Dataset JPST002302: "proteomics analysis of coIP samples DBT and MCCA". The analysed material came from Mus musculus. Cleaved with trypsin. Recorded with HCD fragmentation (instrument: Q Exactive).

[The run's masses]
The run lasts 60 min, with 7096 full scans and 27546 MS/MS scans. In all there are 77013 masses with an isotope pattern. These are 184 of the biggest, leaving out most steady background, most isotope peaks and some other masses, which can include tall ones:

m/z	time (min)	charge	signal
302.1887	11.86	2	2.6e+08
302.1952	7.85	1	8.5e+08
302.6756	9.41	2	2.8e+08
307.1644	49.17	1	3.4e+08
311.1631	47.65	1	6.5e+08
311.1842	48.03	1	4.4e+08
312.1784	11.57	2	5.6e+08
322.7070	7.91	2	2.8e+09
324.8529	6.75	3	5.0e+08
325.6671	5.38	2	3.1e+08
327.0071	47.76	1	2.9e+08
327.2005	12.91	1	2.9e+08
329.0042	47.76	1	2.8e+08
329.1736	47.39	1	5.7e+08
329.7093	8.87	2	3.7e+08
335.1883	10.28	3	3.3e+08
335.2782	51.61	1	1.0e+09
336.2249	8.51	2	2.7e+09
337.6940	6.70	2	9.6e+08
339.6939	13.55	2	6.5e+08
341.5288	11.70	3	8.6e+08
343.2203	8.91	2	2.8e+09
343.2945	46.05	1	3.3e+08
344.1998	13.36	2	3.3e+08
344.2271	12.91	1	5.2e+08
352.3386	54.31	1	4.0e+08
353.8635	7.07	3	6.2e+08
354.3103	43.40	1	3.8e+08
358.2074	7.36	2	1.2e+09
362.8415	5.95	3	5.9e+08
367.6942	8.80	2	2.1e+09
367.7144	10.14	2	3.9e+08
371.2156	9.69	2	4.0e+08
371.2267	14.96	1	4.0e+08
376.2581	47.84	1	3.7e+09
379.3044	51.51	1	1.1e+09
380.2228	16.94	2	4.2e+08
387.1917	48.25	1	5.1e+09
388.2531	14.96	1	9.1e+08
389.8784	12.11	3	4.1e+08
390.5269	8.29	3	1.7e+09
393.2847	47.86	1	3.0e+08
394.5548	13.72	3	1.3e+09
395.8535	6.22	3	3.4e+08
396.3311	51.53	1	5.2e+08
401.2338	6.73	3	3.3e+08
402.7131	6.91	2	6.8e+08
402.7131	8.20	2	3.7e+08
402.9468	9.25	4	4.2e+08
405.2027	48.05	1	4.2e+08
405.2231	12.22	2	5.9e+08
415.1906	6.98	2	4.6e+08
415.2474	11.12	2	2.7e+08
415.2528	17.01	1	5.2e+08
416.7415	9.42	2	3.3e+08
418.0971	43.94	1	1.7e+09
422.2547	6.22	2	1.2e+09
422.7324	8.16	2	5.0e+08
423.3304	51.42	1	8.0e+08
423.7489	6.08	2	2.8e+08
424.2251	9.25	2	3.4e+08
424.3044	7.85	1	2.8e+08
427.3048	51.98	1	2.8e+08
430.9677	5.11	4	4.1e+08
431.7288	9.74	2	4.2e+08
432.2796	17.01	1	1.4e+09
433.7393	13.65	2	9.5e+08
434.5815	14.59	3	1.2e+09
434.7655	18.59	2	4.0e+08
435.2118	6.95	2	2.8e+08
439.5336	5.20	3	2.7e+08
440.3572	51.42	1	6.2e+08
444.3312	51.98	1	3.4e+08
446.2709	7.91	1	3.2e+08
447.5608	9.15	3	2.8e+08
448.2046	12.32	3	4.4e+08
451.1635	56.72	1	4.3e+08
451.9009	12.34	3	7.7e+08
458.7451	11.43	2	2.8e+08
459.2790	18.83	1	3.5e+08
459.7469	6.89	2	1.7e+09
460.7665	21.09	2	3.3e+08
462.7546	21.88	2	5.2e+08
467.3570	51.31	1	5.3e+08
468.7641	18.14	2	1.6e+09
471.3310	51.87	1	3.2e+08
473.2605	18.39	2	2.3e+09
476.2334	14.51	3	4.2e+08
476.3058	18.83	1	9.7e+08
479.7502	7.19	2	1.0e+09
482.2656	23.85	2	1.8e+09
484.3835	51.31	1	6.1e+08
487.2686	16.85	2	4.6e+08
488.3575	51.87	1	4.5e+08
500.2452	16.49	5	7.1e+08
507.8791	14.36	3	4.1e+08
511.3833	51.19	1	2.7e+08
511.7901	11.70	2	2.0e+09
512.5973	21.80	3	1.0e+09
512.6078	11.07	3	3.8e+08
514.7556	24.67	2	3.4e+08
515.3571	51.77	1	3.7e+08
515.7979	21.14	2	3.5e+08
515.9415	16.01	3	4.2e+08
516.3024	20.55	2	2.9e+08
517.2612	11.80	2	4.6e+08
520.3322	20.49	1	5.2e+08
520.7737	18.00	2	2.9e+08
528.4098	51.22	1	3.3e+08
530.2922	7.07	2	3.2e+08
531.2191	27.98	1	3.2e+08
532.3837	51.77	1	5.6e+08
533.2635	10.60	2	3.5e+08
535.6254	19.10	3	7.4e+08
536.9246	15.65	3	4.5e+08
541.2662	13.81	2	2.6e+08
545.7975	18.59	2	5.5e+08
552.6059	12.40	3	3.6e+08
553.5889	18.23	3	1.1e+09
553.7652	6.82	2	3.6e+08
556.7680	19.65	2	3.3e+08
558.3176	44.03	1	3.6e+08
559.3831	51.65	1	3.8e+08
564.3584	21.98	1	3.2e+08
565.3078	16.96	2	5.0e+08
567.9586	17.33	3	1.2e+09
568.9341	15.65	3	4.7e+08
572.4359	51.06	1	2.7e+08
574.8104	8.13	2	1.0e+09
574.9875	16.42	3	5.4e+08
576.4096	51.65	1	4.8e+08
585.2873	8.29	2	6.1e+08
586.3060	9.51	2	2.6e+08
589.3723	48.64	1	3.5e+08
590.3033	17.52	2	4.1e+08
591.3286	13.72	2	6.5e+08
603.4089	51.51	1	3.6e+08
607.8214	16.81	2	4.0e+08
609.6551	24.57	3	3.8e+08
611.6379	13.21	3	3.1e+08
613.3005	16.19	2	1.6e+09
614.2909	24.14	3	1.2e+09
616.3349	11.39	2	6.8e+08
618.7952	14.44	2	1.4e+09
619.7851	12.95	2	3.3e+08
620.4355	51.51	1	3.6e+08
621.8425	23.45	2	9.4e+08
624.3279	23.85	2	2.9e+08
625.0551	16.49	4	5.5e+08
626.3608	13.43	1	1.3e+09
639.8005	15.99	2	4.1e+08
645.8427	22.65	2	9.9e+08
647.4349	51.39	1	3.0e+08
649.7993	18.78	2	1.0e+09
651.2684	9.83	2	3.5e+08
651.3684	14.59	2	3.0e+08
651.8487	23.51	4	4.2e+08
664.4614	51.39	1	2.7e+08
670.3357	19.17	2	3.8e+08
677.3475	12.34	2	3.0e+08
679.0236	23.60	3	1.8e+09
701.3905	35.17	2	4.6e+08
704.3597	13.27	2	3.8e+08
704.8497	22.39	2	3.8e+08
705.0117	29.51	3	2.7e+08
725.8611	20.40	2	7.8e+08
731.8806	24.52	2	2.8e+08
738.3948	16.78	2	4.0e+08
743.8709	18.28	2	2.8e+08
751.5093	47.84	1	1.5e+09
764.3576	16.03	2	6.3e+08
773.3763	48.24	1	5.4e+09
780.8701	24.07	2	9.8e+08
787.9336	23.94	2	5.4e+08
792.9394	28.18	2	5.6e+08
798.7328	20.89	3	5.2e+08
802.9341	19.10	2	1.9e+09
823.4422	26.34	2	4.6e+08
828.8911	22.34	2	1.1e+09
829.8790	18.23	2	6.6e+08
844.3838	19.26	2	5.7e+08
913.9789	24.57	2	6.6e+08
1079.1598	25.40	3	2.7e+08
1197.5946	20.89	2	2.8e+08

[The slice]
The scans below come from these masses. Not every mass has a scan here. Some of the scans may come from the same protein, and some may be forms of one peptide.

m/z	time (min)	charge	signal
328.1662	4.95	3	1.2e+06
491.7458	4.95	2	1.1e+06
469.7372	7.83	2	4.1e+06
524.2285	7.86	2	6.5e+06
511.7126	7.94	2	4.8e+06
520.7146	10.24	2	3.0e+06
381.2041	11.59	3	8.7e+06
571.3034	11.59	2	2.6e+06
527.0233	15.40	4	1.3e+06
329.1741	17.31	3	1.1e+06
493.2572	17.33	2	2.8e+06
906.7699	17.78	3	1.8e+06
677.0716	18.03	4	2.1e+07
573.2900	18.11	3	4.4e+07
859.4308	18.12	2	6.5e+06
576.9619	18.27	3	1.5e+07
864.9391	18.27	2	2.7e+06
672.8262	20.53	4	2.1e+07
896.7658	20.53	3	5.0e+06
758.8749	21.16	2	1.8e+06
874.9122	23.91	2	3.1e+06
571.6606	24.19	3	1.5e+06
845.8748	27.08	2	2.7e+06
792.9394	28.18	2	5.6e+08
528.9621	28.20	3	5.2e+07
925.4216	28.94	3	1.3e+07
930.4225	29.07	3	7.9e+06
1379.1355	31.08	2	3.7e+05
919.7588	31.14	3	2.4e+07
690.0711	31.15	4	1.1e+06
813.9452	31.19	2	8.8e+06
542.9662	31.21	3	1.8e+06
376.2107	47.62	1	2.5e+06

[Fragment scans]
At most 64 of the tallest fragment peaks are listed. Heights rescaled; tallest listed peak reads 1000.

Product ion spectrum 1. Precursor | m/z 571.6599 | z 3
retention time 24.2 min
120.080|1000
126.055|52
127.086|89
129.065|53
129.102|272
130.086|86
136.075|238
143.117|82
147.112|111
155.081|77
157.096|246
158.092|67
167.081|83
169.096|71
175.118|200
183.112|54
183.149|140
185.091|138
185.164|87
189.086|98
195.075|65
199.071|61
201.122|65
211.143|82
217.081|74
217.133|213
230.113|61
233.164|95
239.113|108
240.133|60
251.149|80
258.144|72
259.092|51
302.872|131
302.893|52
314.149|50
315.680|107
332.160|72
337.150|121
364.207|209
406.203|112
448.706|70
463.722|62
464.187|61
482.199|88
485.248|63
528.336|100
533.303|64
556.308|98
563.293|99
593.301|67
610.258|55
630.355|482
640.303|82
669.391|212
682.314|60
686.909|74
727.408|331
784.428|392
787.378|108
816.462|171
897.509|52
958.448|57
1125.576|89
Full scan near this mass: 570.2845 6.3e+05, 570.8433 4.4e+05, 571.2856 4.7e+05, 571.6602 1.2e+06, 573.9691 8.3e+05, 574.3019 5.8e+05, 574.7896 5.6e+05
Top candidate: KQEGIIFIGPPSSAIR (secure, 99%)
From: Methylcrotonoyl-CoA carboxylase subunit alpha, mitochondrial (Mccc1, Q99MR8)
Peaks accounted for: [(175.118, "y1"), (533.303, "y5"), (630.355, "y6"), (315.680, "y6++"), (727.408, "y7"), (364.207, "y7++"), (784.428, "y8"), (897.509, "y9"), (556.308, "b5"), (669.391, "b6"), (816.462, "b7"), (158.092, "y1-NH3"), (240.133, "b2-NH3"), (120.080, "b2-H2O++"), (185.091, "b3-NH3++"), (127.086, "internal GP-CO"), (155.081, "internal GP")]

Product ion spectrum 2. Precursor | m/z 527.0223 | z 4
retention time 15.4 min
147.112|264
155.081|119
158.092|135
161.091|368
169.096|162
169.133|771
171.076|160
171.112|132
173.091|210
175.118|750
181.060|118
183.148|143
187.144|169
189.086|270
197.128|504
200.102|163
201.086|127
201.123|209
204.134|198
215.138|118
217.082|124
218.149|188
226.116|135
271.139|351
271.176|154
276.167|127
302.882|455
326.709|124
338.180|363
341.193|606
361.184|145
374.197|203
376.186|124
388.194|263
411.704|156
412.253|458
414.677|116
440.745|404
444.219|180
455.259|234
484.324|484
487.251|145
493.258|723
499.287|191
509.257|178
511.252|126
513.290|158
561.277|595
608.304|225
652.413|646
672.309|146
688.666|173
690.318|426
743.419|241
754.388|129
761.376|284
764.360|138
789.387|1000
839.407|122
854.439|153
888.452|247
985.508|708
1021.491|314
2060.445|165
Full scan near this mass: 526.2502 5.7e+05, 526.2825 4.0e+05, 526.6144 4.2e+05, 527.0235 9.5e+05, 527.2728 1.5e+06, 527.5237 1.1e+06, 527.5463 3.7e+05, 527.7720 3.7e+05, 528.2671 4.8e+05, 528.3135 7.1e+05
Top candidate: STSKSIM(ox)AAAGVPVVEGYHGK (secure, 99%)
From: Methylcrotonoyl-CoA carboxylase subunit alpha, mitochondrial (Mccc1, Q99MR8)
Peaks accounted for: [(147.112, "y1"), (204.134, "y2"), (341.193, "y3"), (561.277, "y5"), (690.318, "y6"), (789.387, "y7"), (888.452, "y8"), (985.508, "y9"), (493.258, "y9++"), (189.086, "b2"), (376.186, "b7++"), (411.704, "b8++"), (1021.491, "b11"), (511.252, "b11++"), (672.309, "y6-H2O"), (171.076, "b2-H2O"), (161.091, "a2"), (200.102, "internal AAG"), (271.139, "internal AAAG")]

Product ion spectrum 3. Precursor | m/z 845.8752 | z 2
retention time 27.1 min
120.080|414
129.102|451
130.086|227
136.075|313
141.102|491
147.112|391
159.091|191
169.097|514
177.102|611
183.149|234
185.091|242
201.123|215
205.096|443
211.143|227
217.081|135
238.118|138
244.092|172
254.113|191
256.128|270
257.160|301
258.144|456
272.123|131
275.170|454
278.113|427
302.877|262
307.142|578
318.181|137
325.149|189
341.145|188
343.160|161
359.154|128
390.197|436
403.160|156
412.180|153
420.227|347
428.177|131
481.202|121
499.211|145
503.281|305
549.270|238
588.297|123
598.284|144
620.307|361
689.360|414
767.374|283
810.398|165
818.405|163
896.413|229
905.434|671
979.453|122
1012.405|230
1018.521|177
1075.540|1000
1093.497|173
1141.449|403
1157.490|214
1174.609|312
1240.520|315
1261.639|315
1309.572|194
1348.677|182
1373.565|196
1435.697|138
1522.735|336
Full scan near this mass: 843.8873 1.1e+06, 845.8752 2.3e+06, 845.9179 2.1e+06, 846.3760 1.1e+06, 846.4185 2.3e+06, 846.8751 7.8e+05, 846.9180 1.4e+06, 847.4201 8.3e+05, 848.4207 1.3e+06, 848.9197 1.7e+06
Top candidate: GFLSENM(ox)EFAELC(cam)K (secure, 99%)
From: Methylcrotonoyl-CoA carboxylase subunit alpha, mitochondrial (Mccc1, Q99MR8)
Peaks accounted for: [(147.112, "y1"), (307.142, "y2"), (420.227, "y3"), (549.270, "y4"), (620.307, "y5"), (767.374, "y6"), (896.413, "y7"), (1157.490, "y9"), (1373.565, "y11"), (205.096, "b2"), (318.181, "b3"), (129.102, "y1-H2O"), (130.086, "y1-NH3"), (979.453, "y8-CH4SO"), (1093.497, "y9-CH4SO"), (1309.572, "y11-CH4SO"), (177.102, "a2"), (403.160, "internal ELC(cam)"), (120.080, "Imm-F")]

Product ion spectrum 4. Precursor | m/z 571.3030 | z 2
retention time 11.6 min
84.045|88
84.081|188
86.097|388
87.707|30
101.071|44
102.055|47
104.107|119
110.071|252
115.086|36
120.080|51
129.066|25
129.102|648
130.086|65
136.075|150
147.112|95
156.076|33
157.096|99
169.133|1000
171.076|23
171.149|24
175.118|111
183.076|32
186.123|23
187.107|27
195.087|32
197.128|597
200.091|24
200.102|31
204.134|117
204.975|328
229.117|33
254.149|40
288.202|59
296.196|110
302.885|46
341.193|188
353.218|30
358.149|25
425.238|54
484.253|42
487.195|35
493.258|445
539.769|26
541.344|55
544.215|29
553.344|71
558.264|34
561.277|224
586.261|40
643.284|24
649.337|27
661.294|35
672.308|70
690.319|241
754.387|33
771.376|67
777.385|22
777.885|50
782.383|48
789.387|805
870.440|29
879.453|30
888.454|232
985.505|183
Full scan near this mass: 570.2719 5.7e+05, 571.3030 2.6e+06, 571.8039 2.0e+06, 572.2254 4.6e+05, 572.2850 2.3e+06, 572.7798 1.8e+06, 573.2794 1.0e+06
Compared with scan 2, this peptide measures about 963.47 Da lighter. The peaks in common include scan 2's y2, y3, y5, y6, y7, y8, y9 and y9++.
Top candidate: GVPVVEGYHGK (secure, 99%)
From: Methylcrotonoyl-CoA carboxylase subunit alpha, mitochondrial (Mccc1, Q99MR8)
Peaks accounted for: [(147.112, "y1"), (204.134, "y2"), (341.193, "y3"), (561.277, "y5"), (690.319, "y6"), (789.387, "y7"), (888.454, "y8"), (985.505, "y9"), (493.258, "y9++"), (157.096, "b2"), (254.149, "b3"), (353.218, "b4"), (130.086, "y1-NH3"), (186.123, "y2-H2O"), (187.107, "y2-NH3"), (672.308, "y6-H2O"), (771.376, "y7-H2O"), (870.440, "y8-H2O"), (484.253, "y9-H2O++"), (129.102, "a2"), (169.133, "internal VP-CO"), (195.087, "internal HG"), (197.128, "internal VP"), (229.117, "internal VE"), (296.196, "internal VPV"), (358.149, "internal GYH"), (425.238, "internal PVVE"), (487.195, "internal EGYH"), (84.045, "Imm-E-H2O"), (84.081, "Imm-K-NH3"), (102.055, "Imm-E"), (110.071, "Imm-H"), (136.075, "Imm-Y")]

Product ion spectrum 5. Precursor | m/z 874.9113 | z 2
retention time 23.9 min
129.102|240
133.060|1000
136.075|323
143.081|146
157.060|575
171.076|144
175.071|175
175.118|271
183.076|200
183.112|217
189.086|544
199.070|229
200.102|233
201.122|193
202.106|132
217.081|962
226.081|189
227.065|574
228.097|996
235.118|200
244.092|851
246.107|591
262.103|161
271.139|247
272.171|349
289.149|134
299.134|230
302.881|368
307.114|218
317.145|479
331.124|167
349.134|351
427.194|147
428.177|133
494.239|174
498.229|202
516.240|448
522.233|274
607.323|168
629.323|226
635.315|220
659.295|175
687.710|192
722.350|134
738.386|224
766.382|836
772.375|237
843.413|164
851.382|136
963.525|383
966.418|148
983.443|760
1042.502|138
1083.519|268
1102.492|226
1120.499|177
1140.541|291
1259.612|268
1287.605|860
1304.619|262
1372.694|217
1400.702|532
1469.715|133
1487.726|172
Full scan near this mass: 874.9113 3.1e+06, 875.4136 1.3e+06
Top candidate: SSAAQAIHPGYGFLSEN (secure, 99%)
From: Methylcrotonoyl-CoA carboxylase subunit alpha, mitochondrial (Mccc1, Q99MR8)
Peaks accounted for: [(133.060, "y1"), (262.103, "y2"), (349.134, "y3"), (983.443, "y9"), (1120.499, "y10"), (1304.619, "y12"), (175.071, "b2"), (246.107, "b3"), (317.145, "b4"), (516.240, "b6"), (629.323, "b7"), (766.382, "b8"), (1083.519, "b11"), (1140.541, "b12"), (1287.605, "b13"), (1400.702, "b14"), (1487.726, "b15"), (244.092, "y2-H2O"), (331.124, "y3-H2O"), (966.418, "y9-NH3"), (1102.492, "y10-H2O"), (157.060, "b2-H2O"), (228.097, "b3-H2O"), (299.134, "b4-H2O"), (427.194, "b5-H2O"), (428.177, "b5-NH3"), (498.229, "b6-H2O"), (1469.715, "b15-H2O"), (289.149, "a4"), (738.386, "a8"), (1259.612, "a13"), (1372.694, "a14"), (143.081, "internal AA"), (183.112, "internal LS-H2O"), (189.086, "internal SE-CO"), (199.070, "internal SE-H2O"), (200.102, "internal AQ"), (201.122, "internal LS"), (217.081, "internal SE"), (235.118, "internal HP"), (271.139, "internal AAQ"), (522.233, "internal PGYGF"), (635.315, "internal PGYGFL"), (136.075, "Imm-Y")]

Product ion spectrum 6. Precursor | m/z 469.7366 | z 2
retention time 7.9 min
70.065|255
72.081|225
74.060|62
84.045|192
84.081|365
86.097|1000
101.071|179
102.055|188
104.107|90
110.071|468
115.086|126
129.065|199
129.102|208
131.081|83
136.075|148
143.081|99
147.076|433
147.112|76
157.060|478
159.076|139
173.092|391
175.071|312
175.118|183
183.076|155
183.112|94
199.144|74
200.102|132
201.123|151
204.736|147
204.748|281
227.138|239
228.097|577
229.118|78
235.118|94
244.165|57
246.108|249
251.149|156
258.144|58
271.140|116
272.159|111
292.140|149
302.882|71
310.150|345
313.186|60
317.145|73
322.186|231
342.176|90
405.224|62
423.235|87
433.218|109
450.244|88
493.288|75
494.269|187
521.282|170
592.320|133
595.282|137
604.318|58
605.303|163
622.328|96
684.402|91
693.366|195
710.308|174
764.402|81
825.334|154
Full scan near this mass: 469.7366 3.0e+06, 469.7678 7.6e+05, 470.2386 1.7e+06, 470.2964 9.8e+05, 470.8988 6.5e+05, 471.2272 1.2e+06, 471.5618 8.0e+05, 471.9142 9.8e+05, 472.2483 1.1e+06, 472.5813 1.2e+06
Relative to scan 5, the neutral mass is about 810.35 Da lighter. Shared peaks include scan 5's b2, b3 and b4. Shifted by that mass: scan 5's y9 to 173.092 (y2 here), y10 to 310.150 (y3 here), y12 to 494.269 (y5 here).
Top candidate: SSAAQAIHPG (secure, 99%)
From: Methylcrotonoyl-CoA carboxylase subunit alpha, mitochondrial (Mccc1, Q99MR8)
Peaks accounted for: [(173.092, "y2"), (310.150, "y3"), (423.235, "y4"), (494.269, "y5"), (622.328, "y6"), (693.366, "y7"), (764.402, "y8"), (175.071, "b2"), (246.108, "b3"), (317.145, "b4"), (292.140, "y3-H2O"), (405.224, "y4-H2O"), (605.303, "y6-NH3"), (157.060, "b2-H2O"), (228.097, "b3-H2O"), (147.076, "a2"), (115.086, "internal AA-CO"), (131.081, "internal SA-CO"), (143.081, "internal AA"), (159.076, "internal SA"), (200.102, "internal AQ"), (235.118, "internal HP"), (251.149, "internal IH"), (271.140, "internal AAQ"), (313.186, "internal QAI"), (322.186, "internal AIH"), (342.176, "internal AAQA"), (450.244, "internal QAIH"), (70.065, "Imm-P"), (84.045, "Imm-Q-NH3"), (86.097, "Imm-L/I"), (101.071, "Imm-Q"), (110.071, "Imm-H")]

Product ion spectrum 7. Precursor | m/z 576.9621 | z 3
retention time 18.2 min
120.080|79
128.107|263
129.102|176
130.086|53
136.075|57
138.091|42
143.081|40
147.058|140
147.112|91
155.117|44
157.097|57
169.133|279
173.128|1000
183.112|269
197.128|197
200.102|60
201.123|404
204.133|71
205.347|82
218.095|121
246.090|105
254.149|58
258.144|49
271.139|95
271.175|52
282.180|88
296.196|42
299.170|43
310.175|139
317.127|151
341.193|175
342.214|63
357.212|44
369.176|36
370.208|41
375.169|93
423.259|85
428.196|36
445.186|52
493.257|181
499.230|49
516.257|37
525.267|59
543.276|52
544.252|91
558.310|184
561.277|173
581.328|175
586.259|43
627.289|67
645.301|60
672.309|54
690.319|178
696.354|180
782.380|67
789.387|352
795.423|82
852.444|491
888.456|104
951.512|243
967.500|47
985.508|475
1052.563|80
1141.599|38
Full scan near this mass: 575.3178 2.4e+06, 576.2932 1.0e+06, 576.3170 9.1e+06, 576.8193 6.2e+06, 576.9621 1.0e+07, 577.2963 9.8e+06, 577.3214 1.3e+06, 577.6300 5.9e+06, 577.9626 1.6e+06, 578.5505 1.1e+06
Top candidate: not identified

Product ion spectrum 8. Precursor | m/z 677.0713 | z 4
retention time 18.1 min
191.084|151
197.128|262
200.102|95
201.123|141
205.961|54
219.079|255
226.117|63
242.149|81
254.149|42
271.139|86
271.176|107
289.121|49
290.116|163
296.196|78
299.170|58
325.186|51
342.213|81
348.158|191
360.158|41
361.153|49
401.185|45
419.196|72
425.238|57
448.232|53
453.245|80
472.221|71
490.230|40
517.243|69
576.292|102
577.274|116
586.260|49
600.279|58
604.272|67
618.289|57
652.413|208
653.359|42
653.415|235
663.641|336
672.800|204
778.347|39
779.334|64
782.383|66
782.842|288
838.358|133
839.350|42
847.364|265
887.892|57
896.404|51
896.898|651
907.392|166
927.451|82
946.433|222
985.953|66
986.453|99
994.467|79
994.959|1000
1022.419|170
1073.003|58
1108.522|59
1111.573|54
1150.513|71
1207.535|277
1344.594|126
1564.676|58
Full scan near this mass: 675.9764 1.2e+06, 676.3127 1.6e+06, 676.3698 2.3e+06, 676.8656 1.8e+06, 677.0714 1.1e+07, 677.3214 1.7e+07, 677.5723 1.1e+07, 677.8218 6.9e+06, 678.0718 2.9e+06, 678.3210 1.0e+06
Top candidate: SIM(ox)AAAGVPVVEGYHGKDQSDQ(deam)C(cam)LR (favoured, 80%); alternatively SIM(ox)AAAGVPVVEGYHGKDQ(deam)SDQC(cam)LR (outside chance, 15%)
Localization is not certain.
From: Methylcrotonoyl-CoA carboxylase subunit alpha, mitochondrial (Mccc1, Q99MR8)
Peaks accounted for (first sequence): [(448.232, "y3"), (577.274, "y4"), (779.334, "y6"), (907.392, "y7"), (1022.419, "y8"), (1150.513, "y9"), (1207.535, "y10"), (604.272, "y10++"), (1344.594, "y11"), (672.800, "y11++"), (1564.676, "y13"), (782.842, "y13++"), (847.364, "y14++"), (896.898, "y15++"), (946.433, "y16++"), (994.959, "y17++"), (663.641, "y17+++"), (1073.003, "y19++"), (1108.522, "y20++"), (201.123, "b2"), (348.158, "b3"), (419.196, "b4"), (490.230, "b5"), (618.289, "b7"), (271.176, "y2-NH3"), (838.358, "y14-H2O++"), (887.892, "y15-H2O++"), (985.953, "y17-H2O++"), (986.453, "y17-NH3++"), (401.185, "b4-H2O"), (472.221, "b5-H2O"), (600.279, "b7-H2O"), (653.359, "b8-CH4SO"), (191.084, "internal M(ox)A-CO"), (197.128, "internal VP"), (200.102, "internal AAG"), (219.079, "internal M(ox)A"), (254.149, "internal GVP"), (271.139, "internal AAAG"), (290.116, "internal M(ox)AA"), (296.196, "internal VPV"), (299.170, "internal AAGV"), (325.186, "internal AGVP"), (361.153, "internal M(ox)AAA"), (425.238, "internal PVVE")]

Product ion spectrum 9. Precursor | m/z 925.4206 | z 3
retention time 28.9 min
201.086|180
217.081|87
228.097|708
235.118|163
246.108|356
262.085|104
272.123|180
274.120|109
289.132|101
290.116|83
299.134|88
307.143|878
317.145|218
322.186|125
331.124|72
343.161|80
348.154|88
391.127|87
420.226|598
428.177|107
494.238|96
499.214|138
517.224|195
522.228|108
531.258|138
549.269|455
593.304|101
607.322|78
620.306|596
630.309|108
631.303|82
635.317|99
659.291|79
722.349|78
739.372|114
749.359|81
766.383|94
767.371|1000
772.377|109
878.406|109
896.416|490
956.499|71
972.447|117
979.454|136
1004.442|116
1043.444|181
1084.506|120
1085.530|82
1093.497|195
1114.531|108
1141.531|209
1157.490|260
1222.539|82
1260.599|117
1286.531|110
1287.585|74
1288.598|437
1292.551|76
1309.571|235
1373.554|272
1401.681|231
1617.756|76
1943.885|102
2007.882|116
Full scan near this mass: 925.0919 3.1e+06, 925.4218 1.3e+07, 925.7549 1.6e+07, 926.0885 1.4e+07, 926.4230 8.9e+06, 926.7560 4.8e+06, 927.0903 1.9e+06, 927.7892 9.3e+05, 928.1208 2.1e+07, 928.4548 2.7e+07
Against scan 3, this peptide measures about 1083.50 Da heavier. Shared peaks include that scan's y2, y3, y4, y5, y7, y9 and y11. Moved by the same mass: that scan's b2 to 1288.598 (b13 here), b3 to 1401.681 (b14 here).
Top candidate: SSAAQ(deam)AIHPGYGFLSENM(ox)EFAELC(cam)K (secure, 98%)
From: Methylcrotonoyl-CoA carboxylase subunit alpha, mitochondrial (Mccc1, Q99MR8)
Peaks accounted for: [(307.143, "y2"), (420.226, "y3"), (549.269, "y4"), (620.306, "y5"), (896.416, "y7"), (1043.444, "y8"), (522.228, "y8++"), (1157.490, "y9"), (1286.531, "y10"), (1373.554, "y11"), (246.108, "b3"), (317.145, "b4"), (517.224, "b6"), (630.309, "b7"), (767.371, "b8"), (1084.506, "b11"), (1141.531, "b12"), (1288.598, "b13"), (1401.681, "b14"), (1617.756, "b16"), (2007.882, "b19"), (1004.442, "b19++"), (289.132, "y2-H2O"), (290.116, "y2-NH3"), (531.258, "y4-H2O"), (878.406, "y7-H2O"), (979.454, "y8-CH4SO"), (1093.497, "y9-CH4SO"), (1222.539, "y10-CH4SO"), (1309.571, "y11-CH4SO"), (1943.885, "y17-CH4SO"), (228.097, "b3-H2O"), (299.134, "b4-H2O"), (428.177, "b5-H2O"), (499.214, "b6-H2O"), (749.359, "b8-H2O"), (739.372, "a8"), (1260.599, "a13"), (201.086, "internal AQ(deam)"), (217.081, "internal SE"), (235.118, "internal HP"), (262.085, "internal NM(ox)"), (272.123, "internal AAQ(deam)"), (274.120, "internal LC(cam)"), (322.186, "internal AIH"), (331.124, "internal SEN"), (343.161, "internal AAQ(deam)A"), (348.154, "internal EFA"), (391.127, "internal ENM(ox)"), (635.317, "internal PGYGFL")]

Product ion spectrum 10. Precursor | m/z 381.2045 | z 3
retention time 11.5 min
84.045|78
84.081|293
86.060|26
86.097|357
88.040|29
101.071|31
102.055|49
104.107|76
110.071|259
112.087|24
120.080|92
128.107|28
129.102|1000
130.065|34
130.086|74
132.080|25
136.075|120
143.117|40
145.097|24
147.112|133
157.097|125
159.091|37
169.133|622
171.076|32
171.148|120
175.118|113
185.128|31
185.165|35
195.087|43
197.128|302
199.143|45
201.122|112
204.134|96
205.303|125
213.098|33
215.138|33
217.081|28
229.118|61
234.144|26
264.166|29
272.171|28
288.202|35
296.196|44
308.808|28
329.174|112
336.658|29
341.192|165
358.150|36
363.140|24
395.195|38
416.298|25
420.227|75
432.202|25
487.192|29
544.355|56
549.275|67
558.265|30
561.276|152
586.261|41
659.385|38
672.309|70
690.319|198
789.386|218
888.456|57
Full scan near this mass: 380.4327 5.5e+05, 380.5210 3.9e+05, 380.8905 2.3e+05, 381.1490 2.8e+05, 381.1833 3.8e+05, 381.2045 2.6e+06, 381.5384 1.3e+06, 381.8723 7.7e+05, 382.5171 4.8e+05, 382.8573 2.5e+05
Same neutral mass as scan 4, at another charge and at about the same time. Recurring here: scan 4's b2, y1, y2, y3, y5, y6, y7 and y8.
Top candidate: GVPVVEGYHGK (secure, 99%)
From: Methylcrotonoyl-CoA carboxylase subunit alpha, mitochondrial (Mccc1, Q99MR8)
Peaks accounted for: [(147.112, "y1"), (204.134, "y2"), (341.192, "y3"), (561.276, "y5"), (690.319, "y6"), (789.386, "y7"), (395.195, "y7++"), (888.456, "y8"), (329.174, "y9+++"), (157.097, "b2"), (130.086, "y1-NH3"), (672.309, "y6-H2O"), (336.658, "y6-H2O++"), (129.102, "a2"), (169.133, "internal VP-CO"), (171.148, "internal VV-CO"), (195.087, "internal HG"), (197.128, "internal VP"), (199.143, "internal VV"), (201.122, "internal VE-CO"), (229.118, "internal VE"), (296.196, "internal VPV"), (358.150, "internal GYH"), (487.192, "internal EGYH"), (84.045, "Imm-E-H2O"), (84.081, "Imm-K-NH3"), (102.055, "Imm-E"), (110.071, "Imm-H"), (136.075, "Imm-Y")]

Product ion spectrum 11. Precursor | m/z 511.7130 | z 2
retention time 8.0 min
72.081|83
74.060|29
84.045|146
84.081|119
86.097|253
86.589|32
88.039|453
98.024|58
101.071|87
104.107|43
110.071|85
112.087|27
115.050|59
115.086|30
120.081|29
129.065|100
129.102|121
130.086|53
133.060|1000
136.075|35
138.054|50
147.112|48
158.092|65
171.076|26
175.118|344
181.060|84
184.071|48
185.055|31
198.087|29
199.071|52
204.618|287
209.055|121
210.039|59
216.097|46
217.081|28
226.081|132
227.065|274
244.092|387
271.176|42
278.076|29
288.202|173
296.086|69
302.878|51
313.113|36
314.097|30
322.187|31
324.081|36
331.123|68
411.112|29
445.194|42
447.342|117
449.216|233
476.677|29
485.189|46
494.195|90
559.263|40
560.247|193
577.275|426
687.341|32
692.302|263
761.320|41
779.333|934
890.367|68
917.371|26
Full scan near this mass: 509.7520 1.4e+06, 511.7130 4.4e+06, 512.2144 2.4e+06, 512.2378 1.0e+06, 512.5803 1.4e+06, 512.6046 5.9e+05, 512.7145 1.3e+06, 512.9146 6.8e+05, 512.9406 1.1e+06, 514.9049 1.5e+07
Top candidate: DQSDQ(deam)C(cam)LR (probable, 95%)
From: Methylcrotonoyl-CoA carboxylase subunit alpha, mitochondrial (Mccc1, Q99MR8)
Peaks accounted for: [(175.118, "y1"), (288.202, "y2"), (577.275, "y4"), (692.302, "y5"), (779.333, "y6"), (244.092, "b2"), (331.123, "b3"), (158.092, "y1-NH3"), (271.176, "y2-NH3"), (559.263, "y4-H2O"), (560.247, "y4-NH3"), (761.320, "y6-H2O"), (890.367, "y7-NH3"), (445.194, "y7-H2O++"), (226.081, "b2-H2O"), (227.065, "b2-NH3"), (313.113, "b3-H2O"), (314.097, "b3-NH3"), (88.039, "a1"), (216.097, "a2"), (84.045, "Imm-Q-NH3"), (86.097, "Imm-L/I"), (101.071, "Imm-Q"), (112.087, "Imm-R-NH3")]

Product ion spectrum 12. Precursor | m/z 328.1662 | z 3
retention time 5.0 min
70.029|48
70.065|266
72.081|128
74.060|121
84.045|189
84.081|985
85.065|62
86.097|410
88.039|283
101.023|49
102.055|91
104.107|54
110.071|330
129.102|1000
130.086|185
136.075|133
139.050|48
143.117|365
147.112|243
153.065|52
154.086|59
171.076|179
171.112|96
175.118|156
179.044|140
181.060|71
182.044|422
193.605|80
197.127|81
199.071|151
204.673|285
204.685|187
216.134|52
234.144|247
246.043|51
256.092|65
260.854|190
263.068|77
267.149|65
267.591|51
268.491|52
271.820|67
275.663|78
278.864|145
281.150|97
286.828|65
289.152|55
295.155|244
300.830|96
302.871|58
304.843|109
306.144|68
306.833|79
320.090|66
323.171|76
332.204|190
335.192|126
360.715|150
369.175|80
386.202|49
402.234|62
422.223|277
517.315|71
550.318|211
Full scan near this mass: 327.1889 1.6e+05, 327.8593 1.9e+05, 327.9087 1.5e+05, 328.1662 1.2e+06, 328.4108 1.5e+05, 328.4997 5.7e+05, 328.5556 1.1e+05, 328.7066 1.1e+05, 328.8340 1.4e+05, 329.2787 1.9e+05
Top candidate: DM(ox)GIKSTSK (secure, 99%)
From: Methylcrotonoyl-CoA carboxylase subunit alpha, mitochondrial (Mccc1, Q99MR8)
Peaks accounted for: [(147.112, "y1"), (74.060, "y1++"), (234.144, "y2"), (335.192, "y3"), (422.223, "y4"), (550.318, "y5"), (275.663, "y5++"), (332.204, "y6++"), (360.715, "y7++"), (263.068, "b2"), (320.090, "b3"), (129.102, "y1-H2O"), (130.086, "y1-NH3"), (216.134, "y2-H2O"), (267.149, "y5-NH3++"), (199.071, "b2-CH4SO"), (256.092, "b3-CH4SO"), (369.175, "b4-CH4SO"), (88.039, "a1"), (306.833, "prec-CH4SO+++"), (84.081, "Imm-K-NH3"), (86.097, "Imm-L/I")]

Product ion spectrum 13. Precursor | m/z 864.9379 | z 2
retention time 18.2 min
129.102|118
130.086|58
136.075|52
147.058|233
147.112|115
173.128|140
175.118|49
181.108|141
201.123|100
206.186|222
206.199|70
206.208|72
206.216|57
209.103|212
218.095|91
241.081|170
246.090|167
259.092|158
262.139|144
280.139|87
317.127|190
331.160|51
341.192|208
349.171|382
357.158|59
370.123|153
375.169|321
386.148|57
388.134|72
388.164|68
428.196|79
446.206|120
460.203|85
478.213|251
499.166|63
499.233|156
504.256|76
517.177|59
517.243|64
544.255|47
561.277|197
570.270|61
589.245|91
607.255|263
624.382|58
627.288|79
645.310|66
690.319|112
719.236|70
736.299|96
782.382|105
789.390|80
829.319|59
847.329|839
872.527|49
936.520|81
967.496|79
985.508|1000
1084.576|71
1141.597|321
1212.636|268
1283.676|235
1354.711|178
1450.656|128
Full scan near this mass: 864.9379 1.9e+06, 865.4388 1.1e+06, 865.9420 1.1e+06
Top candidate: unknown

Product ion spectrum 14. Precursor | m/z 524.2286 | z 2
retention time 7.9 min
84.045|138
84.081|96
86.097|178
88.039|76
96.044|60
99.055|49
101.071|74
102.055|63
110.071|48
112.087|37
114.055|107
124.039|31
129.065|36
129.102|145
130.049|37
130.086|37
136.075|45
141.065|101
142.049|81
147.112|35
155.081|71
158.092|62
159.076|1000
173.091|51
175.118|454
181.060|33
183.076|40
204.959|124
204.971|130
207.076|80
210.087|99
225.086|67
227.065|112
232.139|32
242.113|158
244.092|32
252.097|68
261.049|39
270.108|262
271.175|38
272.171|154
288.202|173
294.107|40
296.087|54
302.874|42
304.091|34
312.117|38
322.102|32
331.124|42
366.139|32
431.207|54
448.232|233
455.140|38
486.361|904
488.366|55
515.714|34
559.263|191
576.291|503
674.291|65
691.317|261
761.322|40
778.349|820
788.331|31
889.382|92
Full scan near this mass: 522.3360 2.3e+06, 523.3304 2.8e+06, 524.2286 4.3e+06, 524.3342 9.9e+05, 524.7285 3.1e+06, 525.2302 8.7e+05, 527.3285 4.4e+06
Top candidate: (+26)-DQSDQC(cam)LR (probable, 90%)
From: Methylcrotonoyl-CoA carboxylase subunit alpha, mitochondrial (Mccc1, Q99MR8)
Peaks accounted for: [(175.118, "y1"), (288.202, "y2"), (448.232, "y3"), (576.291, "y4"), (691.317, "y5"), (778.349, "y6"), (142.049, "b1"), (270.108, "b2"), (158.092, "y1-NH3"), (271.175, "y2-NH3"), (431.207, "y3-NH3"), (559.263, "y4-NH3"), (674.291, "y5-NH3"), (761.322, "y6-NH3"), (889.382, "y7-NH3"), (252.097, "b2-H2O"), (455.140, "b4-NH3"), (114.055, "a1"), (242.113, "a2"), (515.714, "prec-NH3++"), (244.092, "internal DQ"), (331.124, "internal QSD"), (84.045, "Imm-Q-NH3"), (86.097, "Imm-L/I"), (88.039, "Imm-D"), (101.071, "Imm-Q"), (112.087, "Imm-R-NH3")]

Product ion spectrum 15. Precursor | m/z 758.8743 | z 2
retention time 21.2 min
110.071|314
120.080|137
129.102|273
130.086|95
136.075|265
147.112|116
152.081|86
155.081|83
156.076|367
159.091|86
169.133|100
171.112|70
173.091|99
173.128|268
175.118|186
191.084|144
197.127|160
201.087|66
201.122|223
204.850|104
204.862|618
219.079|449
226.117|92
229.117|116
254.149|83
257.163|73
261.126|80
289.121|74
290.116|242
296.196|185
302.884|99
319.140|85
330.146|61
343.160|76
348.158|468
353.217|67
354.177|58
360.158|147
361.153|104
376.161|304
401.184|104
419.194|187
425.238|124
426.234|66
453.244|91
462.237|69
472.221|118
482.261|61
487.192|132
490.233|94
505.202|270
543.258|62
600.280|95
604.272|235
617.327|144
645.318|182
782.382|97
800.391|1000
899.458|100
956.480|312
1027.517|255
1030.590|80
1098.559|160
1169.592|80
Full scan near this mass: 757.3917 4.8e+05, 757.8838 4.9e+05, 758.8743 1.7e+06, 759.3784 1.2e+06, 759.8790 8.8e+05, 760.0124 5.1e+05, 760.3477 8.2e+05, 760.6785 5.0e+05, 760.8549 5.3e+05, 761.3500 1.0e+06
Top candidate: SIM(ox)AAAGVPVVEGYH (secure, 99%)
From: Methylcrotonoyl-CoA carboxylase subunit alpha, mitochondrial (Mccc1, Q99MR8)
Peaks accounted for: [(156.076, "y1"), (319.140, "y2"), (376.161, "y3"), (505.202, "y4"), (604.272, "y5"), (800.391, "y7"), (899.458, "y8"), (956.480, "y9"), (1027.517, "y10"), (1098.559, "y11"), (1169.592, "y12"), (201.122, "b2"), (348.158, "b3"), (419.194, "b4"), (490.233, "b5"), (487.192, "y4-H2O"), (782.382, "y7-H2O"), (330.146, "b3-H2O"), (401.184, "b4-H2O"), (426.234, "b5-CH4SO"), (472.221, "b5-H2O"), (543.258, "b6-H2O"), (600.280, "b7-H2O"), (173.128, "a2"), (462.237, "a5"), (169.133, "internal VP-CO"), (191.084, "internal M(ox)A-CO"), (197.127, "internal VP"), (219.079, "internal M(ox)A"), (229.117, "internal VE"), (254.149, "internal GVP"), (261.126, "internal IM(ox)"), (290.116, "internal M(ox)AA"), (296.196, "internal VPV"), (353.217, "internal GVPV"), (361.153, "internal M(ox)AAA"), (425.238, "internal PVVE"), (482.261, "internal PVVEG"), (645.318, "internal PVVEGY"), (110.071, "Imm-H"), (136.075, "Imm-Y")]

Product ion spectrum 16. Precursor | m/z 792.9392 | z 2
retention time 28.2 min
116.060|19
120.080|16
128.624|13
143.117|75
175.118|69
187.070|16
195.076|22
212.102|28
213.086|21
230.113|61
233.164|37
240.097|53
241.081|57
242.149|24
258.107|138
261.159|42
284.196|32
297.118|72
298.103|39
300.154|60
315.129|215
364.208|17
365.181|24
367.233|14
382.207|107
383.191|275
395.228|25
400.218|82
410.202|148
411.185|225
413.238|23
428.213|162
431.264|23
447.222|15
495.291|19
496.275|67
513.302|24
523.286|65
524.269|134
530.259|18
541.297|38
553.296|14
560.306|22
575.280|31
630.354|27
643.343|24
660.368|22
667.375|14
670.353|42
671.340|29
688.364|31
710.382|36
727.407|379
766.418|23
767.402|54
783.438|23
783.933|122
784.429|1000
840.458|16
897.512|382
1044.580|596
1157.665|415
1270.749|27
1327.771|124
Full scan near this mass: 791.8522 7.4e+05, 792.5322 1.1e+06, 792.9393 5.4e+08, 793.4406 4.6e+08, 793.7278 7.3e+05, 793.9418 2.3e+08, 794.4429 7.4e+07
Relative to scan 1, the neutral mass is about 128.09 Da lighter. Recurring here: scan 1's y1, y6, y7, y7++, y8 and y9. Shifted by that mass: that scan's b5 to 428.213 (b4 here), b6 to 541.297 (b5 here), b7 to 688.364 (b6 here).
Top candidate: QEGIIFIGPPSSAIR (secure, 99%)
From: Methylcrotonoyl-CoA carboxylase subunit alpha, mitochondrial (Mccc1, Q99MR8)
Peaks accounted for: [(175.118, "y1"), (630.354, "y6"), (727.407, "y7"), (364.208, "y7++"), (784.429, "y8"), (897.512, "y9"), (1044.580, "y10"), (1157.665, "y11"), (1270.749, "y12"), (1327.771, "y13"), (258.107, "b2"), (315.129, "b3"), (428.213, "b4"), (541.297, "b5"), (688.364, "b6"), (710.382, "y7-NH3"), (766.418, "y8-H2O"), (767.402, "y8-NH3"), (240.097, "b2-H2O"), (241.081, "b2-NH3"), (297.118, "b3-H2O"), (298.103, "b3-NH3"), (410.202, "b4-H2O"), (411.185, "b4-NH3"), (523.286, "b5-H2O"), (524.269, "b5-NH3"), (670.353, "b6-H2O"), (671.340, "b6-NH3"), (783.438, "b7-H2O"), (840.458, "b8-H2O"), (230.113, "a2"), (400.218, "a4"), (513.302, "a5"), (660.368, "a6"), (783.933, "prec-H2O++"), (187.070, "internal EG"), (233.164, "internal IF-CO"), (261.159, "internal IF"), (284.196, "internal GII"), (300.154, "internal EGI"), (413.238, "internal EGII"), (431.264, "internal GIIF"), (553.296, "internal PPSSAI"), (120.080, "Imm-F")]

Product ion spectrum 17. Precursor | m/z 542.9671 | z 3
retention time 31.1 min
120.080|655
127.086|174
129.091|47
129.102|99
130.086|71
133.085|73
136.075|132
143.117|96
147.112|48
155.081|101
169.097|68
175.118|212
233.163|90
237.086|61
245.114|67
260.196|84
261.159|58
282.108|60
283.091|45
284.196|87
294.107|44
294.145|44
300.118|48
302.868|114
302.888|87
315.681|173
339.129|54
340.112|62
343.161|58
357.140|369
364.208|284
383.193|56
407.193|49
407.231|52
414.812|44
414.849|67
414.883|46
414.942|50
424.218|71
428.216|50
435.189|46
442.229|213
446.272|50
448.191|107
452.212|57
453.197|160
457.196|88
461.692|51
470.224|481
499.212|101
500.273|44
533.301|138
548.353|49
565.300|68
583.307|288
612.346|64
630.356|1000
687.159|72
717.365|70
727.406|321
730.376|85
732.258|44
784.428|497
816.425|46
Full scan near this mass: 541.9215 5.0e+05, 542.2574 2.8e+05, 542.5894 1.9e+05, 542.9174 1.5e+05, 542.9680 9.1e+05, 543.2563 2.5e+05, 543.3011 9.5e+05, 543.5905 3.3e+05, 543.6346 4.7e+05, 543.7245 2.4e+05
Relative to scan 16, this peptide measures about 42.02 Da heavier. The peaks in common include scan 16's y1, y6, y7, y7++ and y8. Moved by the same mass: scan 16's b2 to 300.118, b3 to 357.140, b4 to 470.224, b5 to 583.307, b6 to 730.376.
Top candidate: (ac)-QEGIIFIGPPSSAIR (probable, 85%); alternatively something unlisted (outside chance, 15%)
From: Methylcrotonoyl-CoA carboxylase subunit alpha, mitochondrial (Mccc1, Q99MR8)
Peaks accounted for: [(175.118, "y1"), (446.272, "y4"), (533.301, "y5"), (630.356, "y6"), (315.681, "y6++"), (727.406, "y7"), (364.208, "y7++"), (784.428, "y8"), (300.118, "b2"), (357.140, "b3"), (470.224, "b4"), (583.307, "b5"), (730.376, "b6"), (612.346, "y6-H2O"), (282.108, "b2-H2O"), (283.091, "b2-NH3"), (339.129, "b3-H2O"), (340.112, "b3-NH3"), (452.212, "b4-H2O"), (453.197, "b4-NH3"), (565.300, "b5-H2O"), (442.229, "a4"), (127.086, "internal GP-CO"), (155.081, "internal GP"), (233.163, "internal IF-CO"), (261.159, "internal IF"), (284.196, "internal GII"), (343.161, "internal PSSA"), (120.080, "Imm-F")]

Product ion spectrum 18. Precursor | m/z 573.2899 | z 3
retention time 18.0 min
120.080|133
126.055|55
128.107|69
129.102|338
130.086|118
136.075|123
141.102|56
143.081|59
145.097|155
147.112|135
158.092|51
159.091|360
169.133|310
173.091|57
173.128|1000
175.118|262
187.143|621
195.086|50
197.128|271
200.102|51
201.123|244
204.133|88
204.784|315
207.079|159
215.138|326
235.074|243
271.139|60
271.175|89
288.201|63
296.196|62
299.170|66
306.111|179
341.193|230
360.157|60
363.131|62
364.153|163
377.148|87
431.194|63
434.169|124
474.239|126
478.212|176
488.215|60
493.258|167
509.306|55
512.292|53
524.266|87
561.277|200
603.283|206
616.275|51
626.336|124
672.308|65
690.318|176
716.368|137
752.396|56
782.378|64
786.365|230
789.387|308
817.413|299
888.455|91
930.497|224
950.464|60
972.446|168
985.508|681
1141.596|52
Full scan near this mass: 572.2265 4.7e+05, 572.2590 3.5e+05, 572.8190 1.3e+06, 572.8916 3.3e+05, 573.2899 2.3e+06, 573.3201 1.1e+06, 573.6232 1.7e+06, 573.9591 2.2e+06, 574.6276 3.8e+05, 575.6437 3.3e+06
Relative to scan 10, this peptide measures about 576.26 Da heavier. The peaks in common include that scan's y1, y2, y3, y5, y6, y7 and y8.
Top candidate: SIM(diox)AAAGVPVVEGYHGK (probable, 90%)
From: Methylcrotonoyl-CoA carboxylase subunit alpha, mitochondrial (Mccc1, Q99MR8)
Peaks accounted for: [(147.112, "y1"), (204.133, "y2"), (341.193, "y3"), (561.277, "y5"), (690.318, "y6"), (789.387, "y7"), (888.455, "y8"), (985.508, "y9"), (493.258, "y9++"), (1141.596, "y11"), (201.123, "b2"), (364.153, "b3"), (129.102, "y1-H2O"), (130.086, "y1-NH3"), (672.308, "y6-H2O"), (488.215, "b5-H2O"), (616.275, "b7-H2O"), (173.128, "a2"), (200.102, "internal AAG"), (271.139, "internal AAAG"), (296.196, "internal VPV"), (299.170, "internal AAGV"), (306.111, "internal M(diox)AA"), (377.148, "internal M(diox)AAA"), (136.075, "Imm-Y")]

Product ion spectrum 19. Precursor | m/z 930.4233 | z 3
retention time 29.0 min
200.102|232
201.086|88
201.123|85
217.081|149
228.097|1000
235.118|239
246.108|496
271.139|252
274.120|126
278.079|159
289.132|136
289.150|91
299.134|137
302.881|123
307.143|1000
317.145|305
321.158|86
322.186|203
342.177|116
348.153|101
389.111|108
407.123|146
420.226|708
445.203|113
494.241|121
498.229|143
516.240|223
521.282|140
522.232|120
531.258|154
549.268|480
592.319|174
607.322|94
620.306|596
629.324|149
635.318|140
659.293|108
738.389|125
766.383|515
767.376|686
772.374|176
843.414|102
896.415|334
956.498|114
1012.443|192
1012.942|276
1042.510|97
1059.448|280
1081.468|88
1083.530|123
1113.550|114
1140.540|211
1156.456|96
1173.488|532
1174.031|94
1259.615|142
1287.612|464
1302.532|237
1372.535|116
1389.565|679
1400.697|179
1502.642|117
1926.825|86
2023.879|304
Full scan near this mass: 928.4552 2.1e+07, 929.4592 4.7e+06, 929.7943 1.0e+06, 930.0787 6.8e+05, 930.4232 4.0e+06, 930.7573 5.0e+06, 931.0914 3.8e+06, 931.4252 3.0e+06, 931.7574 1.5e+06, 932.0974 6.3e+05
Compared with scan 5, the neutral mass is about 1040.44 Da heavier. Recurring here: that scan's b3, b4, b6, b7, b8, b12, b13 and b14. Shifted by that mass: scan 5's y1 to 1173.488 (y9 here), y2 to 1302.532 (y10 here), y3 to 1389.565 (y11 here), y9 to 2023.879 (y17 here).
Top candidate: SSAAQAIHPGYGFLSENM(diox)EFAELC(cam)K (probable, 90%)
From: Methylcrotonoyl-CoA carboxylase subunit alpha, mitochondrial (Mccc1, Q99MR8)
Peaks accounted for: [(307.143, "y2"), (420.226, "y3"), (549.268, "y4"), (620.306, "y5"), (767.376, "y6"), (896.415, "y7"), (1059.448, "y8"), (1173.488, "y9"), (1302.532, "y10"), (1389.565, "y11"), (1502.642, "y12"), (1926.825, "y16"), (2023.879, "y17"), (1012.443, "y17++"), (246.108, "b3"), (317.145, "b4"), (445.203, "b5"), (516.240, "b6"), (629.324, "b7"), (766.383, "b8"), (1140.540, "b12"), (1287.612, "b13"), (1400.697, "b14"), (289.132, "y2-H2O"), (531.258, "y4-H2O"), (1156.456, "y9-NH3"), (1372.535, "y11-NH3"), (228.097, "b3-H2O"), (299.134, "b4-H2O"), (498.229, "b6-H2O"), (289.150, "a4"), (738.389, "a8"), (1259.615, "a13"), (200.102, "internal AQ"), (201.086, "internal AE"), (201.123, "internal LS"), (217.081, "internal SE"), (235.118, "internal HP"), (271.139, "internal AAQ"), (274.120, "internal LC(cam)"), (278.079, "internal NM(diox)"), (322.186, "internal AIH"), (342.177, "internal AAQA"), (348.153, "internal EFA"), (389.111, "internal ENM(diox)-H2O"), (407.123, "internal ENM(diox)"), (522.232, "internal PGYGF"), (635.318, "internal PGYGFL"), (1012.942, "y17++ M+1")]

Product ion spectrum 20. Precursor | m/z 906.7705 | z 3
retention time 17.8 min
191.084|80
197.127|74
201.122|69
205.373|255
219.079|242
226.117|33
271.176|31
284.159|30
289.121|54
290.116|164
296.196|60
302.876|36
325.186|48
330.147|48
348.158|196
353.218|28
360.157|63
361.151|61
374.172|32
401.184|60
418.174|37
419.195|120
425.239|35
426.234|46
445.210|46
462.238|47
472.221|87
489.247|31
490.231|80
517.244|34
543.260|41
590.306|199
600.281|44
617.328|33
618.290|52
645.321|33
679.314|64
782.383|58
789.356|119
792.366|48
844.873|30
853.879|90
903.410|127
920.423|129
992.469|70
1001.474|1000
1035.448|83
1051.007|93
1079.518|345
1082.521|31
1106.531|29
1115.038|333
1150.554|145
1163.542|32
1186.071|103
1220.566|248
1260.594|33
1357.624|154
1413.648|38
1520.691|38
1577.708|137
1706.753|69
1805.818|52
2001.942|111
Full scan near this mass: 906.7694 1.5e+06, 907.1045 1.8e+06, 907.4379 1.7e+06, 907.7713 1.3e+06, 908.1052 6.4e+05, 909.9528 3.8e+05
Compared with scan 15, this peptide measures about 1201.56 Da heavier. Recurring here: that scan's b2, b3, b4 and b5. Moved by the same mass: that scan's y1 to 1357.624 (y11 here), y2 to 1520.691 (y12 here), y3 to 1577.708 (y13 here), y4 to 1706.753 (y14 here), y5 to 1805.818 (y15 here).
Top candidate: SIM(ox)AAAGVPVVEGYHGKDQSDQC(cam)LR(me) (favoured, 80%); alternatively something unlisted (outside chance, 20%)
From: Methylcrotonoyl-CoA carboxylase subunit alpha, mitochondrial (Mccc1, Q99MR8), if the peptide is right
Peaks accounted for: [(590.306, "y4"), (792.366, "y6"), (920.423, "y7"), (1035.448, "y8"), (1163.542, "y9"), (1220.566, "y10"), (1357.624, "y11"), (679.314, "y11++"), (1520.691, "y12"), (1577.708, "y13"), (789.356, "y13++"), (1706.753, "y14"), (853.879, "y14++"), (1805.818, "y15"), (903.410, "y15++"), (2001.942, "y17"), (1001.474, "y17++"), (1051.007, "y18++"), (1079.518, "y19++"), (1115.038, "y20++"), (1150.554, "y21++"), (1186.071, "y22++"), (201.122, "b2"), (348.158, "b3"), (419.195, "b4"), (490.231, "b5"), (618.290, "b7"), (844.873, "y14-H2O++"), (992.469, "y17-H2O++"), (1106.531, "y20-NH3++"), (284.159, "b3-CH4SO"), (330.147, "b3-H2O"), (401.184, "b4-H2O"), (426.234, "b5-CH4SO"), (472.221, "b5-H2O"), (543.260, "b6-H2O"), (600.281, "b7-H2O"), (462.238, "a5"), (191.084, "internal M(ox)A-CO"), (197.127, "internal VP"), (219.079, "internal M(ox)A"), (290.116, "internal M(ox)AA"), (296.196, "internal VPV"), (325.186, "internal AGVP"), (353.218, "internal GVPV"), (361.151, "internal M(ox)AAA"), (425.239, "internal PVVE"), (645.321, "internal PVVEGY")]

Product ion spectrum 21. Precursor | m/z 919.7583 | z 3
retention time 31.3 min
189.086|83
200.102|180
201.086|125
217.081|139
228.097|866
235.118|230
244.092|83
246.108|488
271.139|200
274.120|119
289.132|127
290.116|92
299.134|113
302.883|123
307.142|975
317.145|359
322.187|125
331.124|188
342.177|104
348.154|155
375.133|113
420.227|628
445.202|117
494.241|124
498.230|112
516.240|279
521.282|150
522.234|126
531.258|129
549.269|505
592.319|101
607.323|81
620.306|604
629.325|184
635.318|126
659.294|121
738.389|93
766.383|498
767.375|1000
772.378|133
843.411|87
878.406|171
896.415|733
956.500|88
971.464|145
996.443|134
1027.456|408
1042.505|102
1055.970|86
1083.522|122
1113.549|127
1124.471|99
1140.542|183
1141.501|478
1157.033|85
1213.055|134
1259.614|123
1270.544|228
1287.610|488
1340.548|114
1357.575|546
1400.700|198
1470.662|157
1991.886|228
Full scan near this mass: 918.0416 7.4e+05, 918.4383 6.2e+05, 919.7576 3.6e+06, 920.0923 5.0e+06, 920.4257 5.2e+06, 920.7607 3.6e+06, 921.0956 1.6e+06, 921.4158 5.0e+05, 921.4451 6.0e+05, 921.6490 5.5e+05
Against scan 19, the neutral mass is about 32.00 Da lighter. The peaks in common include that scan's b13, b14, y2, y3, y4, y5, y6 and y7. Shifted by that mass: scan 19's y8 to 1027.456, y9 to 1141.501, y10 to 1270.544, y11 to 1357.575, y12 to 1470.662.
Top candidate: SSAAQAIHPGYGFLSENMEFAELC(cam)K (secure, 99%)
From: Methylcrotonoyl-CoA carboxylase subunit alpha, mitochondrial (Mccc1, Q99MR8)
Peaks accounted for: [(307.142, "y2"), (420.227, "y3"), (549.269, "y4"), (620.306, "y5"), (767.375, "y6"), (896.415, "y7"), (1027.456, "y8"), (1141.501, "y9"), (1270.544, "y10"), (1357.575, "y11"), (1470.662, "y12"), (1991.886, "y17"), (996.443, "y17++"), (1157.033, "y20++"), (246.108, "b3"), (317.145, "b4"), (445.202, "b5"), (516.240, "b6"), (629.325, "b7"), (766.383, "b8"), (1083.522, "b11"), (1140.542, "b12"), (1287.610, "b13"), (1400.700, "b14"), (289.132, "y2-H2O"), (290.116, "y2-NH3"), (531.258, "y4-H2O"), (878.406, "y7-H2O"), (1124.471, "y9-NH3"), (1340.548, "y11-NH3"), (1055.970, "y18-H2O++"), (228.097, "b3-H2O"), (299.134, "b4-H2O"), (498.230, "b6-H2O"), (738.389, "a8"), (1259.614, "a13"), (189.086, "internal SE-CO"), (200.102, "internal AQ"), (201.086, "internal AE"), (217.081, "internal SE"), (235.118, "internal HP"), (244.092, "internal EN"), (271.139, "internal AAQ"), (274.120, "internal LC(cam)"), (322.187, "internal AIH"), (331.124, "internal SEN"), (342.177, "internal AAQA"), (348.154, "internal EFA"), (375.133, "internal ENM"), (522.234, "internal PGYGF"), (635.318, "internal PGYGFL")]

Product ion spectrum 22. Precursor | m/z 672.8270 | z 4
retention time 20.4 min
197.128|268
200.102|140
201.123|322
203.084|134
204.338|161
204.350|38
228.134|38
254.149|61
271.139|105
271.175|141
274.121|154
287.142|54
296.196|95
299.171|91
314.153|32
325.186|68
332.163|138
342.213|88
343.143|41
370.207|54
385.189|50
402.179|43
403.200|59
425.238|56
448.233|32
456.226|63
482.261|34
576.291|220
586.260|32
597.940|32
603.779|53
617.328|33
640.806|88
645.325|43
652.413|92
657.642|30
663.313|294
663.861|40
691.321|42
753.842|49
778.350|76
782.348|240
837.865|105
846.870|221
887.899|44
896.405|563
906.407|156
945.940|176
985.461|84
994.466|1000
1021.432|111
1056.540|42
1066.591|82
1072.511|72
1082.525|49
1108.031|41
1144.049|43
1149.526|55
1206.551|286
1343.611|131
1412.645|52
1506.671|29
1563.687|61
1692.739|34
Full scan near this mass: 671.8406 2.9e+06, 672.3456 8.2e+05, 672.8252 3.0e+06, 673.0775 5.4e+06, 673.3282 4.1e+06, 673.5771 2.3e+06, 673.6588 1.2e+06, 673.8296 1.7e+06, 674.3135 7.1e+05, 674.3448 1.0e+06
Against scan 14, this peptide measures about 1640.84 Da heavier. Recurring here: scan 14's y3, y4, y5 and y6.
Top candidate: SIMAAAGVPVVEGYHGKDQSDQC(cam)LR (secure, 99%)
From: Methylcrotonoyl-CoA carboxylase subunit alpha, mitochondrial (Mccc1, Q99MR8)
Peaks accounted for: [(448.233, "y3"), (576.291, "y4"), (691.321, "y5"), (778.350, "y6"), (906.407, "y7"), (1021.432, "y8"), (1149.526, "y9"), (1206.551, "y10"), (603.779, "y10++"), (1343.611, "y11"), (1506.671, "y12"), (753.842, "y12++"), (1563.687, "y13"), (782.348, "y13++"), (1692.739, "y14"), (846.870, "y14++"), (896.405, "y15++"), (597.940, "y15+++"), (945.940, "y16++"), (994.466, "y17++"), (663.313, "y17+++"), (1072.511, "y19++"), (1108.031, "y20++"), (201.123, "b2"), (332.163, "b3"), (403.200, "b4"), (271.175, "y2-NH3"), (837.865, "y14-H2O++"), (887.899, "y15-NH3++"), (985.461, "y17-H2O++"), (314.153, "b3-H2O"), (385.189, "b4-H2O"), (456.226, "b5-H2O"), (197.128, "internal VP"), (200.102, "internal AAG"), (203.084, "internal MA"), (228.134, "internal AGV"), (254.149, "internal GVP"), (271.139, "internal AAAG"), (274.121, "internal C(cam)L"), (296.196, "internal VPV"), (299.171, "internal AAGV"), (325.186, "internal AGVP"), (402.179, "internal QC(cam)L"), (425.238, "internal PVVE"), (482.261, "internal PVVEG"), (645.325, "internal PVVEGY")]

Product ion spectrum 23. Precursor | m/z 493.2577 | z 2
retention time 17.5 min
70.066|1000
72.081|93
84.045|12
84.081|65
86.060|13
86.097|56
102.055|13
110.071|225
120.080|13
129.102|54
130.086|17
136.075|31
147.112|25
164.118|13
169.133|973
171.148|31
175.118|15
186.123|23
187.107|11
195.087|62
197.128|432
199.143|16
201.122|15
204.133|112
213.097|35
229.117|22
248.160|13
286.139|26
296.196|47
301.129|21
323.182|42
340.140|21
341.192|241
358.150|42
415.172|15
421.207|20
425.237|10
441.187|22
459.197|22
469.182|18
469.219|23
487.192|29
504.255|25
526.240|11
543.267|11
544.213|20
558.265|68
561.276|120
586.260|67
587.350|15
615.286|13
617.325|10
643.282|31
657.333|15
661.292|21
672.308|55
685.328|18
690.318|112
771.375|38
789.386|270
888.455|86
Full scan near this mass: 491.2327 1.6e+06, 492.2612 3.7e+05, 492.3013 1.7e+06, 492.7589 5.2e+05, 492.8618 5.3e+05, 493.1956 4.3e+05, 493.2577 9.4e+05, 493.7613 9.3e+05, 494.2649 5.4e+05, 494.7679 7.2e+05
Compared with scan 4, this peptide measures about 156.09 Da lighter. Shared peaks include that scan's y1, y2, y3, y5, y6, y7 and y8. Moved by the same mass: scan 4's b4 to 197.128 (b2 here).
Top candidate: PVVEGYHGK (secure, 99%)
From: Methylcrotonoyl-CoA carboxylase subunit alpha, mitochondrial (Mccc1, Q99MR8)
Peaks accounted for: [(147.112, "y1"), (204.133, "y2"), (341.192, "y3"), (504.255, "y4"), (561.276, "y5"), (690.318, "y6"), (789.386, "y7"), (888.455, "y8"), (197.128, "b2"), (296.196, "b3"), (425.237, "b4"), (129.102, "y1-H2O"), (130.086, "y1-NH3"), (186.123, "y2-H2O"), (187.107, "y2-NH3"), (323.182, "y3-H2O"), (672.308, "y6-H2O"), (771.375, "y7-H2O"), (169.133, "a2"), (171.148, "internal VV-CO"), (195.087, "internal HG"), (199.143, "internal VV"), (201.122, "internal VE-CO"), (229.117, "internal VE"), (286.139, "internal VEG"), (301.129, "internal YH"), (358.150, "internal GYH"), (415.172, "internal GYHG"), (487.192, "internal EGYH"), (70.066, "Imm-P"), (72.081, "Imm-V"), (84.045, "Imm-E-H2O"), (84.081, "Imm-K-NH3"), (102.055, "Imm-E"), (110.071, "Imm-H"), (136.075, "Imm-Y")]

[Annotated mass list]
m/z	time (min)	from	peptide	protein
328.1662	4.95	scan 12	DM(ox)GIKSTSK	Mccc1
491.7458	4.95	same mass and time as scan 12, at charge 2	DM(ox)GIKSTSK	Mccc1
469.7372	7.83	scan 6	SSAAQAIHPG	Mccc1
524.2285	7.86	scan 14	(+26)-DQSDQC(cam)LR	Mccc1
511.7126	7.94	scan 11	DQSDQ(deam)C(cam)LR	Mccc1
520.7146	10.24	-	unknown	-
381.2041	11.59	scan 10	GVPVVEGYHGK	Mccc1
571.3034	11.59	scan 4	GVPVVEGYHGK	Mccc1
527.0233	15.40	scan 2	STSKSIM(ox)AAAGVPVVEGYHGK	Mccc1
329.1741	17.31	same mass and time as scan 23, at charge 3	PVVEGYHGK	Mccc1
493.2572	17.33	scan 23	PVVEGYHGK	Mccc1
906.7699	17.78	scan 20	SIM(ox)AAAGVPVVEGYHGKDQSDQC(cam)LR(me) (uncertain)	Mccc1, if the peptide is right
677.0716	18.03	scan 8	SIM(ox)AAAGVPVVEGYHGKDQSDQ(deam)C(cam)LR (site uncertain)	Mccc1
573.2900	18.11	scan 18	SIM(diox)AAAGVPVVEGYHGK	Mccc1
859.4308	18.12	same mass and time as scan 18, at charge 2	SIM(diox)AAAGVPVVEGYHGK	Mccc1
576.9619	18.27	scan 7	unknown	-
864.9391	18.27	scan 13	unknown	-
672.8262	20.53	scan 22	SIMAAAGVPVVEGYHGKDQSDQC(cam)LR	Mccc1
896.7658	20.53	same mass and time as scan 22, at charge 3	SIMAAAGVPVVEGYHGKDQSDQC(cam)LR	Mccc1
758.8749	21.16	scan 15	SIM(ox)AAAGVPVVEGYH	Mccc1
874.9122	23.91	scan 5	SSAAQAIHPGYGFLSEN	Mccc1
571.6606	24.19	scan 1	KQEGIIFIGPPSSAIR	Mccc1
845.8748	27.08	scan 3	GFLSENM(ox)EFAELC(cam)K	Mccc1
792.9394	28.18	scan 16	QEGIIFIGPPSSAIR	Mccc1
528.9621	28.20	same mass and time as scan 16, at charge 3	QEGIIFIGPPSSAIR	Mccc1
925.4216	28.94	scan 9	SSAAQ(deam)AIHPGYGFLSENM(ox)EFAELC(cam)K	Mccc1
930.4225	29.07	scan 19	SSAAQAIHPGYGFLSENM(diox)EFAELC(cam)K	Mccc1
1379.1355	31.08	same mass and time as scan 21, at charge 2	SSAAQAIHPGYGFLSENMEFAELC(cam)K	Mccc1
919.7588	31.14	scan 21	SSAAQAIHPGYGFLSENMEFAELC(cam)K	Mccc1
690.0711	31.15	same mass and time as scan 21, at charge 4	SSAAQAIHPGYGFLSENMEFAELC(cam)K	Mccc1
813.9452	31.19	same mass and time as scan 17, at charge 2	(ac)-QEGIIFIGPPSSAIR	Mccc1
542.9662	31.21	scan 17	(ac)-QEGIIFIGPPSSAIR	Mccc1
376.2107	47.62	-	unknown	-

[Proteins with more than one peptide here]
- Scans 1, 2, 3, 4, 5, 6, 8, 9, 10, 11, 12, 14, 15, 16, 17, 18, 19, 21, 22 and 23: 14 peptides of Methylcrotonoyl-CoA carboxylase subunit alpha, mitochondrial (Mccc1, Q99MR8). These scans cover residues 115-188 of its 717 residues. Scan 20 may belong here too.